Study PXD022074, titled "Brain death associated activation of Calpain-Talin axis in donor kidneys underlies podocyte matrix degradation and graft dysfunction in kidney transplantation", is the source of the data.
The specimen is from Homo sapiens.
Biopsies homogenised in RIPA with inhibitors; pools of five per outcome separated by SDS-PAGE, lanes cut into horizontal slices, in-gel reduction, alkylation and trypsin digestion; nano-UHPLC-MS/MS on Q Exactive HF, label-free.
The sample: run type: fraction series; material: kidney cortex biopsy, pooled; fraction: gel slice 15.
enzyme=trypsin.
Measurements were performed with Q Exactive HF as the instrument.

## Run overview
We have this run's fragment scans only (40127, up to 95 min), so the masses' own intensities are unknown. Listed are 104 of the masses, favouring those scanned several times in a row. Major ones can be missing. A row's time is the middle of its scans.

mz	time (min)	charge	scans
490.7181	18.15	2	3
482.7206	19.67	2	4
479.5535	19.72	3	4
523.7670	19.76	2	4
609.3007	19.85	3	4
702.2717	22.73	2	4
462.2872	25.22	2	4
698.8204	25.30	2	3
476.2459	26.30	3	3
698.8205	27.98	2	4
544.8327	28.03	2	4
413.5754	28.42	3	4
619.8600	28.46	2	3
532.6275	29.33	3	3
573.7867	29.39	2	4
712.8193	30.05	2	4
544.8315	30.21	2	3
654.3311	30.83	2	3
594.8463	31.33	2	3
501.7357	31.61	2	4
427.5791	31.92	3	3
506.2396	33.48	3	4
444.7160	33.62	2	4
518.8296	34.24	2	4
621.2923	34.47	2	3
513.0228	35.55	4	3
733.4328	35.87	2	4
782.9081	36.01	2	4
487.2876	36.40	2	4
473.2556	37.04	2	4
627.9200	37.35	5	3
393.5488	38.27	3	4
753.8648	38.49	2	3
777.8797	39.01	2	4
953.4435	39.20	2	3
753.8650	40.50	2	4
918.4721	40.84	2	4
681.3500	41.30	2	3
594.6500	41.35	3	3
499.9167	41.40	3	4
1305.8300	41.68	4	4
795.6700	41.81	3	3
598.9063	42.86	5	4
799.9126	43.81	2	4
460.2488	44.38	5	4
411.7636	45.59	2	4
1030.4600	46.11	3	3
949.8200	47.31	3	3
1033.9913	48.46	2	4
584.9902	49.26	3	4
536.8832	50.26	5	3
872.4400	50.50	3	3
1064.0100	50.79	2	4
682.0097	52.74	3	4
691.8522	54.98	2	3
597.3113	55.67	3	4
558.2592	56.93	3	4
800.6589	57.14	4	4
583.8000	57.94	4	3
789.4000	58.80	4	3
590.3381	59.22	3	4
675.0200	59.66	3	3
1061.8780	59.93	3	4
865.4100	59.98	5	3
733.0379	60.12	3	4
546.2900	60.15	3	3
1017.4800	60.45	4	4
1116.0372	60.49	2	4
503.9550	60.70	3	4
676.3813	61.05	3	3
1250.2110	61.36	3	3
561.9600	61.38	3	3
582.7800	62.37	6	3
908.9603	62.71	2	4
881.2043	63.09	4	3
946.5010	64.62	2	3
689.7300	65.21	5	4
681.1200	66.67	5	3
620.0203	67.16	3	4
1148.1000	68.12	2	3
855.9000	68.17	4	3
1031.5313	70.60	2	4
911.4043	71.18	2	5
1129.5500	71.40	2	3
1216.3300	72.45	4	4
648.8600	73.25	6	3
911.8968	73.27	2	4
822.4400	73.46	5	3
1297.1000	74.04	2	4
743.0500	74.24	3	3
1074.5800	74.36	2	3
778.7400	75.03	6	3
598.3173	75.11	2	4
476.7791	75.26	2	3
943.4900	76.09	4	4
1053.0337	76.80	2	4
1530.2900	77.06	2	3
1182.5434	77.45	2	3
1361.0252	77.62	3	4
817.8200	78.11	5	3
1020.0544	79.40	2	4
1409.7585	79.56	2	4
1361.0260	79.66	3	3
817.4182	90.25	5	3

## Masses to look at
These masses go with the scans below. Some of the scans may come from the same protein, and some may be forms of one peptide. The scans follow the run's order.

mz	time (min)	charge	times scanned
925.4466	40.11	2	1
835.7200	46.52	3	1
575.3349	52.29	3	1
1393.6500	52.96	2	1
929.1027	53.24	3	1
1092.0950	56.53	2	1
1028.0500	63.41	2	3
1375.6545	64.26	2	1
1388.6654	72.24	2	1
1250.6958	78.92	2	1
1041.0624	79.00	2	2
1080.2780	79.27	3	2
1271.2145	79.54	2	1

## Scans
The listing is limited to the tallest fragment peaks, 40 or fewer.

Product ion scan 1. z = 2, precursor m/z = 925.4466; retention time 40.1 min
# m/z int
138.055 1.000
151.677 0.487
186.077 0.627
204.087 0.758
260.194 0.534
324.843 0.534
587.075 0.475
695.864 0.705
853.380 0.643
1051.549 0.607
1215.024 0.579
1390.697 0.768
Ions assigned: 260.194 = y2 | 1051.549 = y9 | 1390.697 = y12 | 695.864 = y12 2+
Suggested sequence: SENEPIENEAAKYDLK (0.40)

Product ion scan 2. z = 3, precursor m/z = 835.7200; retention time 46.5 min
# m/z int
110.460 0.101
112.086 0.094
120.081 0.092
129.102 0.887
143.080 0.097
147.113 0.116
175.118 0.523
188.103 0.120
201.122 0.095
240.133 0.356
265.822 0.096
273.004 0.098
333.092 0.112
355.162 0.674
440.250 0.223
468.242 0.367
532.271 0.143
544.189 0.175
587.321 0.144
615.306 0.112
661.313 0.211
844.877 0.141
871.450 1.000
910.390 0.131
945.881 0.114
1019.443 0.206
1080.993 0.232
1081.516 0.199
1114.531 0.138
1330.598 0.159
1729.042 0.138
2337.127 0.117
Ions assigned: 147.113 = y1 | 532.271 = y5 | 661.313 = y6 | 871.450 = y8 | 1114.531 = y10 | 1330.598 = y12 | 844.877 = y15 2+ | 910.390 = y16 2+ | 1019.443 = y18 2+ | 240.133 = b2 | 355.162 = b3 | 468.242 = b4 | 615.306 = b5 | 129.102 = y1-H2O | 201.122 = y2-NH3 | 440.250 = a4 | 143.080 = internal AA | 120.081 = imm(F)
Suggested sequence: [Gln->pyro-Glu]-QKDIFAMDDKSENEPIENEAAK (0.99)

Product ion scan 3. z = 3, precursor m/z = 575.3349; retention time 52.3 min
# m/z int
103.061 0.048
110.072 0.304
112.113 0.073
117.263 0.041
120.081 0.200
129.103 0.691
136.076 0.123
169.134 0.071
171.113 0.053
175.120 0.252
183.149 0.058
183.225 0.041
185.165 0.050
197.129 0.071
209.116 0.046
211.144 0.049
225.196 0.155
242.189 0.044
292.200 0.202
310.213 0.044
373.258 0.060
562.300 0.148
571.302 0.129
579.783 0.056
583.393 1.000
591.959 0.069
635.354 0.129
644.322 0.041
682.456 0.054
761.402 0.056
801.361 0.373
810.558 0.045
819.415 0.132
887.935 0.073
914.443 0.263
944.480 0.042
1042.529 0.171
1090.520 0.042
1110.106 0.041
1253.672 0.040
Ions assigned: 175.120 = y1 | 373.258 = y3 | 583.393 = y5 | 292.200 = y5 2+ | 682.456 = y6 | 810.558 = y7 | 801.361 = b6 | 914.443 = b7 | 1042.529 = b8 | 571.302 = b9 2+ | 562.300 = b9-H2O 2+ | 169.134 = internal VP-CO | 183.149 = internal PL-CO | 197.129 = internal VP | 211.144 = internal PL | 242.189 = internal LK | 310.213 = internal VPL
Suggested sequence: [Acetyl]-AC[Carbamidomethyl]RELELKVPLVVR (0.30)

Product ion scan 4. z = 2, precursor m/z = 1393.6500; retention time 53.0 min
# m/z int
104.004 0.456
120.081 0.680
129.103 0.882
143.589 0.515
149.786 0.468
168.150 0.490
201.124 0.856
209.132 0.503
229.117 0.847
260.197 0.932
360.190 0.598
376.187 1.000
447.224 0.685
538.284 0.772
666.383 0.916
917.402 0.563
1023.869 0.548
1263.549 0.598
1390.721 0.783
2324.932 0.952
Ions assigned: 260.197 = y2 | 538.284 = y4 | 666.383 = y5 | 1390.721 = y12 | 229.117 = b2 | 376.187 = b3 | 447.224 = b4 | 1263.549 = b22 2+ | 129.103 = y1-H2O | 201.124 = a2 | 120.081 = imm(F)
Suggested sequence: DIFAMDDKSENEPIENEAAKYDLK selected as M+1 (0.90)

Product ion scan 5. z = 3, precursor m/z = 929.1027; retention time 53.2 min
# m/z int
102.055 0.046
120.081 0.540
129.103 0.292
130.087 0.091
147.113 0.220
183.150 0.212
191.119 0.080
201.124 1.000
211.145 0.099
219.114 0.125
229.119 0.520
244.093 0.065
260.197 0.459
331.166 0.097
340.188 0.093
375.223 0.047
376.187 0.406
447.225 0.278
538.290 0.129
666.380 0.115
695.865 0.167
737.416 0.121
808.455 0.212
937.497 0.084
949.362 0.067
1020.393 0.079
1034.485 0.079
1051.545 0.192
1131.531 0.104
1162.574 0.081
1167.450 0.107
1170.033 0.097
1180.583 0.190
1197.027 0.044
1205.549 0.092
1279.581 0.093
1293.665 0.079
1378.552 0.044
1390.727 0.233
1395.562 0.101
Ions assigned: 147.113 = y1 | 260.197 = y2 | 375.223 = y3 | 538.290 = y4 | 666.380 = y5 | 737.416 = y6 | 808.455 = y7 | 937.497 = y8 | 1051.545 = y9 | 1180.583 = y10 | 1293.665 = y11 | 1390.727 = y12 | 695.865 = y12 2+ | 1170.033 = y20 2+ | 1205.549 = y21 2+ | 229.119 = b2 | 376.187 = b3 | 447.225 = b4 | 1395.562 = b12 | 129.103 = y1-H2O | 130.087 = y1-NH3 | 1162.574 = y10-H2O | 1378.552 = b12-NH3 | 1197.027 = b21-H2O 2+ | 201.124 = a2 | 183.150 = internal PI-CO | 191.119 = internal FA-CO | 211.145 = internal PI | 219.114 = internal FA | 244.093 = internal EN | 340.188 = internal EPI | 102.055 = imm(E) | 120.081 = imm(F)
Suggested sequence: DIFAMDDKSENEPIENEAAKYDLK (0.99)

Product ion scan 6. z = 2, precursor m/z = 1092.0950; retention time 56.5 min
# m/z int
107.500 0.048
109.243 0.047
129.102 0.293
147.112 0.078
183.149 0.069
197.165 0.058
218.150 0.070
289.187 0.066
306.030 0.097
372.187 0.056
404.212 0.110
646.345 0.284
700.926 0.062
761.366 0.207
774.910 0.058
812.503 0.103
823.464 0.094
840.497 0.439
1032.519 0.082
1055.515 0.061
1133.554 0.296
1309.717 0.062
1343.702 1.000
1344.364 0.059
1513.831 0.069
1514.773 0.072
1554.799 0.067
Ions assigned: 147.112 = y1 | 218.150 = y2 | 289.187 = y3 | 404.212 = y4 | 646.345 = y6 | 761.366 = y7 | 1032.519 = y10 | 1343.702 = y13 | 840.497 = b8 | 129.102 = y1-H2O | 823.464 = b8-NH3 | 812.503 = a8 | 372.187 = internal NSGL
Suggested sequence: KILNNSGLPITSAIDLEDAAK (0.99)

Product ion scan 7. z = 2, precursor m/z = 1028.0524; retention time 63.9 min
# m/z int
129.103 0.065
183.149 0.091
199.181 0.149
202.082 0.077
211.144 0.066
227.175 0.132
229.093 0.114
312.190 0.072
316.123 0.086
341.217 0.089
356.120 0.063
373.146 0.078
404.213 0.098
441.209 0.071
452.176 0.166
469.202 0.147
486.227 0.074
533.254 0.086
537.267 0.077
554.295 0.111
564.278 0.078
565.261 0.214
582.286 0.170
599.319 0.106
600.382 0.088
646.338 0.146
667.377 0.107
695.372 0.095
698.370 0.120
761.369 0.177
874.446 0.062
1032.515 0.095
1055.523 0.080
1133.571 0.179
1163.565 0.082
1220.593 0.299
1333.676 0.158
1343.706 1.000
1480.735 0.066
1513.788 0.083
Relative to scan 6, this peptide measures about 128.09 Da lighter. Recurring here: scan 6's y4, y6, y7, y10 and y13.
Ions assigned: 404.213 = y4 | 533.254 = y5 | 646.338 = y6 | 761.369 = y7 | 874.446 = y8 | 1032.515 = y10 | 1133.571 = y11 | 1343.706 = y13 | 1513.788 = y15 | 227.175 = b2 | 341.217 = b3 | 599.319 = b6 | 129.103 = y1-H2O | 582.286 = b6-NH3 | 695.372 = b7-NH3 | 199.181 = a2 | 183.149 = internal LP-CO | 202.082 = internal NS | 211.144 = internal LP | 229.093 = internal NN | 312.190 = internal PIT | 316.123 = internal NNS | 373.146 = internal NNSG
Suggested sequence: ILNNSGLPITSAIDLEDAAK (0.99)

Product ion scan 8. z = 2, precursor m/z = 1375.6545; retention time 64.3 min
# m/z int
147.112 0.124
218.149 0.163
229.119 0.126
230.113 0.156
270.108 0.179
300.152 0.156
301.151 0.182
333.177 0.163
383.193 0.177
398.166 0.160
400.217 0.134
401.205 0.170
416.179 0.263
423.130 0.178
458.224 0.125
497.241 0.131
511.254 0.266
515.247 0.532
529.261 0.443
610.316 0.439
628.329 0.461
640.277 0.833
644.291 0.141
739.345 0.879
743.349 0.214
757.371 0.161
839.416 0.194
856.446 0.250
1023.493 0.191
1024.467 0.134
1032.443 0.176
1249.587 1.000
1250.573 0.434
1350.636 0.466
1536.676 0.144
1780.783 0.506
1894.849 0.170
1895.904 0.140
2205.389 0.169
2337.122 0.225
Ions assigned: 147.112 = y1 | 218.149 = y2 | 333.177 = y3 | 640.277 = y5 | 739.345 = y6 | 1023.493 = y9 | 1249.587 = y11 | 1350.636 = y12 | 1536.676 = y14 | 1894.849 = y17 | 229.119 = b2 | 300.152 = b3 | 401.205 = b4 | 529.261 = b5 | 628.329 = b6 | 757.371 = b7 | 856.446 = b8 | 383.193 = b4-H2O | 511.254 = b5-H2O | 610.316 = b6-H2O | 839.416 = b8-NH3 | 230.113 = internal TQ | 301.151 = internal ATQ | 400.217 = internal ATQV | 416.179 = internal DATQ | 423.130 = internal C[Carbamidomethyl]FD | 458.224 = internal TQVE
Suggested sequence: IDATQVEVNPFGETPEGQVVC[Carbamidomethyl]FDAK (0.99)

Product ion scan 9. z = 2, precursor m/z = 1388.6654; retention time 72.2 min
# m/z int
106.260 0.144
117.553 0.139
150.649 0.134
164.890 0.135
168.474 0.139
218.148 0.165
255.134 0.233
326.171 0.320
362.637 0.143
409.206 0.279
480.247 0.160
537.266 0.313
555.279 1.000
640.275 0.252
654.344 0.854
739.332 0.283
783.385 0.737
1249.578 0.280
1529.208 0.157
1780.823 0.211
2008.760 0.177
Ions assigned: 218.148 = y2 | 480.247 = y4 | 640.275 = y5 | 739.332 = y6 | 1249.578 = y11 | 1780.823 = y16 | 255.134 = b2 | 326.171 = b3 | 555.279 = b5 | 654.344 = b6 | 783.385 = b7 | 409.206 = b4-H2O | 537.266 = b5-H2O
Suggested sequence: [Delta:H(2)C(2)]-IDATQVEVNPFGETPEGQVVC[Carbamidomethyl]FDAK (0.40)

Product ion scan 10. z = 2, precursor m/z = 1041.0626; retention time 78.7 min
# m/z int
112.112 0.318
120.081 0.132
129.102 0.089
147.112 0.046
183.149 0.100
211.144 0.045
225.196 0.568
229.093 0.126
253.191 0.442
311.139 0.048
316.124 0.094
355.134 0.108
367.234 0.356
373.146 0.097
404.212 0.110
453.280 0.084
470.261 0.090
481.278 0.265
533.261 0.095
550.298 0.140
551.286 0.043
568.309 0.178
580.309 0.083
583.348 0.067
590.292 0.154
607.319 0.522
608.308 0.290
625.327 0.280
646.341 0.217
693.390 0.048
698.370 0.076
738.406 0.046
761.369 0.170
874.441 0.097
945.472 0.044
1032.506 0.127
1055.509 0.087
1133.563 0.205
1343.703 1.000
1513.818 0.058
Compared with scan 7, the neutral mass is about 26.02 Da heavier. Recurring here: scan 7's y5, y6, y7, y8, y10, y11, y13 and y15. Shifted by that mass: scan 7's b2 to 253.191, b3 to 367.234, b6 to 625.327.
Ions assigned: 147.112 = y1 | 404.212 = y4 | 533.261 = y5 | 646.341 = y6 | 761.369 = y7 | 874.441 = y8 | 945.472 = y9 | 1032.506 = y10 | 1133.563 = y11 | 1343.703 = y13 | 1513.818 = y15 | 253.191 = b2 | 367.234 = b3 | 481.278 = b4 | 568.309 = b5 | 625.327 = b6 | 738.406 = b7 | 129.102 = y1-H2O | 550.298 = b5-H2O | 551.286 = b5-NH3 | 607.319 = b6-H2O | 608.308 = b6-NH3 | 112.112 = a1 | 225.196 = a2 | 453.280 = a4 | 183.149 = internal LP-CO | 211.144 = internal LP | 229.093 = internal NN | 316.124 = internal NNS | 373.146 = internal NNSG | 470.261 = internal PITSA | 583.348 = internal PITSAI
Suggested sequence: [Delta:H(2)C(2)]-ILNNSGLPITSAIDLEDAAK (0.90)

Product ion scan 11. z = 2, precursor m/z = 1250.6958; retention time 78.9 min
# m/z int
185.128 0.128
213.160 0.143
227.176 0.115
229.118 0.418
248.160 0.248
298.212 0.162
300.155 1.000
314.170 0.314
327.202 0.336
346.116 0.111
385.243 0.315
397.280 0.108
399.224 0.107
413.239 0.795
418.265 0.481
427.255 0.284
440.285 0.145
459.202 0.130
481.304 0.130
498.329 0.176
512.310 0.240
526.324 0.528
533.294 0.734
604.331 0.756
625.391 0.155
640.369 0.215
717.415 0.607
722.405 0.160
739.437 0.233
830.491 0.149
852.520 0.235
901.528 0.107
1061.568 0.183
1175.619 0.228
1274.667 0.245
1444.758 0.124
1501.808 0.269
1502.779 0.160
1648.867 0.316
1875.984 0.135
Ions assigned: 248.160 = y2 | 418.265 = y4 | 533.294 = y5 | 604.331 = y6 | 717.415 = y7 | 830.491 = y8 | 901.528 = y9 | 1061.568 = y10 | 1175.619 = y11 | 1274.667 = y12 | 1501.808 = y15 | 1648.867 = y16 | 1875.984 = y18 | 229.118 = b2 | 300.155 = b3 | 413.239 = b4 | 526.324 = b5 | 625.391 = b6 | 739.437 = b7 | 852.520 = b8 | 722.405 = b7-NH3 | 385.243 = a4 | 498.329 = a5 | 185.128 = internal AI | 213.160 = internal LV | 227.176 = internal IL | 298.212 = internal AIL | 314.170 = internal EAI | 327.202 = internal LVN | 346.116 = internal NC[Carbamidomethyl]A | 397.280 = internal AILV | 427.255 = internal EAIL | 440.285 = internal ILVN | 459.202 = internal NC[Carbamidomethyl]AI
Suggested sequence: VEAILVNIFGGIVNC[Carbamidomethyl]AIIAN[Deamidated]GITK (0.99)

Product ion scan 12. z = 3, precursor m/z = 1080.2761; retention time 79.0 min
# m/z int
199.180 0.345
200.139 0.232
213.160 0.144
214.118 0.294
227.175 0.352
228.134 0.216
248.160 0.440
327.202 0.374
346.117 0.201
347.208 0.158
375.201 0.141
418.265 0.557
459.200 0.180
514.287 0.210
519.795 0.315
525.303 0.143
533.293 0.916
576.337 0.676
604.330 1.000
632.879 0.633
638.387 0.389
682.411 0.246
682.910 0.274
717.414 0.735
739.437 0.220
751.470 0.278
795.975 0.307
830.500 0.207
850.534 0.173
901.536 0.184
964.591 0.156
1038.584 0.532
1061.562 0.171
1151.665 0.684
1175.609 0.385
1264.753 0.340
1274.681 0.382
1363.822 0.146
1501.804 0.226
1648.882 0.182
Against scan 11, this peptide measures about 738.43 Da heavier. Recurring here: scan 11's y7, y8, y9, y10, y11, y12, y15 and y16. Shifted by that mass: scan 11's b3 to 1038.584 (b10 here), b4 to 1151.665 (b11 here), b5 to 1264.753 (b12 here), b6 to 1363.822 (b13 here).
Ions assigned: 248.160 = y2 | 418.265 = y4 | 533.293 = y5 | 604.330 = y6 | 717.414 = y7 | 830.500 = y8 | 901.536 = y9 | 1061.562 = y10 | 1175.609 = y11 | 1274.681 = y12 | 1501.804 = y15 | 1648.882 = y16 | 227.175 = b2 | 514.287 = b5 | 739.437 = b7 | 1038.584 = b10 | 519.795 = b10 2+ | 1151.665 = b11 | 576.337 = b11 2+ | 1264.753 = b12 | 632.879 = b12 2+ | 1363.822 = b13 | 682.411 = b13 2+ | 795.975 = b15 2+ | 199.180 = a2 | 200.139 = internal NI-CO | 213.160 = internal LV | 214.118 = internal VN | 228.134 = internal NI | 327.202 = internal LVN | 346.117 = internal NC[Carbamidomethyl]A | 375.201 = internal NIF | 459.200 = internal NC[Carbamidomethyl]AI | 525.303 = internal PKVEA | 638.387 = internal PKVEAI | 682.910 = b13 2+ isotope
Suggested sequence: LLTADPKVEAILVNIFGGIVNC[Carbamidomethyl]AIIAN[Deamidated]GITK (0.99)

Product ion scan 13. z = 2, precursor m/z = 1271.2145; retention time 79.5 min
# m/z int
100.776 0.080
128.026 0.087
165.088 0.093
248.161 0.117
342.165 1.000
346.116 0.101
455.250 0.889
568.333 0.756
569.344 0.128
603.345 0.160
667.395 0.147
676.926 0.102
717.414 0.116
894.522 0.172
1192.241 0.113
Ions assigned: 248.161 = y2 | 603.345 = y6 | 342.165 = b3 | 455.250 = b4 | 568.333 = b5 | 667.395 = b6 | 894.522 = b8 | 346.116 = internal NC[Carbamidomethyl]A
Suggested sequence: [Acetyl]-VEAILVNIFGGIVNC[Carbamidomethyl]AIIANGITK (0.40)

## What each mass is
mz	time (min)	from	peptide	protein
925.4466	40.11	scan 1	SENEPIENEAAKYDLK (only a guess)	SUCLG2, if the peptide is right
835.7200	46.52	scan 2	[Gln->pyro-Glu]-QKDIFAMDDKSENEPIENEAAK	SUCLG2
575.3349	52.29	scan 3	[Acetyl]-AC[Carbamidomethyl]RELELKVPLVVR (only a guess)	SUCLG2, if the peptide is right
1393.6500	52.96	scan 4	DIFAMDDKSENEPIENEAAKYDLK selected as M+1	SUCLG2
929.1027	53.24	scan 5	DIFAMDDKSENEPIENEAAKYDLK	SUCLG2
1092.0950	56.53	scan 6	KILNNSGLPITSAIDLEDAAK	SUCLG2
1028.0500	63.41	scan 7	ILNNSGLPITSAIDLEDAAK	SUCLG2
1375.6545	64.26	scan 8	IDATQVEVNPFGETPEGQVVC[Carbamidomethyl]FDAK	SUCLG2
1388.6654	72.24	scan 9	[Delta:H(2)C(2)]-IDATQVEVNPFGETPEGQVVC[Carbamidomethyl]FDAK (only a guess)	SUCLG2, if the peptide is right
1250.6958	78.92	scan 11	VEAILVNIFGGIVNC[Carbamidomethyl]AIIAN[Deamidated]GITK	SUCLG2
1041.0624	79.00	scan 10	[Delta:H(2)C(2)]-ILNNSGLPITSAIDLEDAAK	SUCLG2
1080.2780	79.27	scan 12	LLTADPKVEAILVNIFGGIVNC[Carbamidomethyl]AIIAN[Deamidated]GITK	SUCLG2
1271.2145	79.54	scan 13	[Acetyl]-VEAILVNIFGGIVNC[Carbamidomethyl]AIIANGITK (only a guess)	SUCLG2, if the peptide is right

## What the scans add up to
- Scans 2, 4, 5, 6, 7, 8, 10, 11 and 12: 7 peptides of Succinate--CoA ligase [GDP-forming] subunit beta, mitochondrial (SUCLG2, Q96I99). These scans cover residues 235-259, 270-295, 348-378 and 403-423 of its 432 residues. Scans 1, 3, 9 and 13 may belong here too.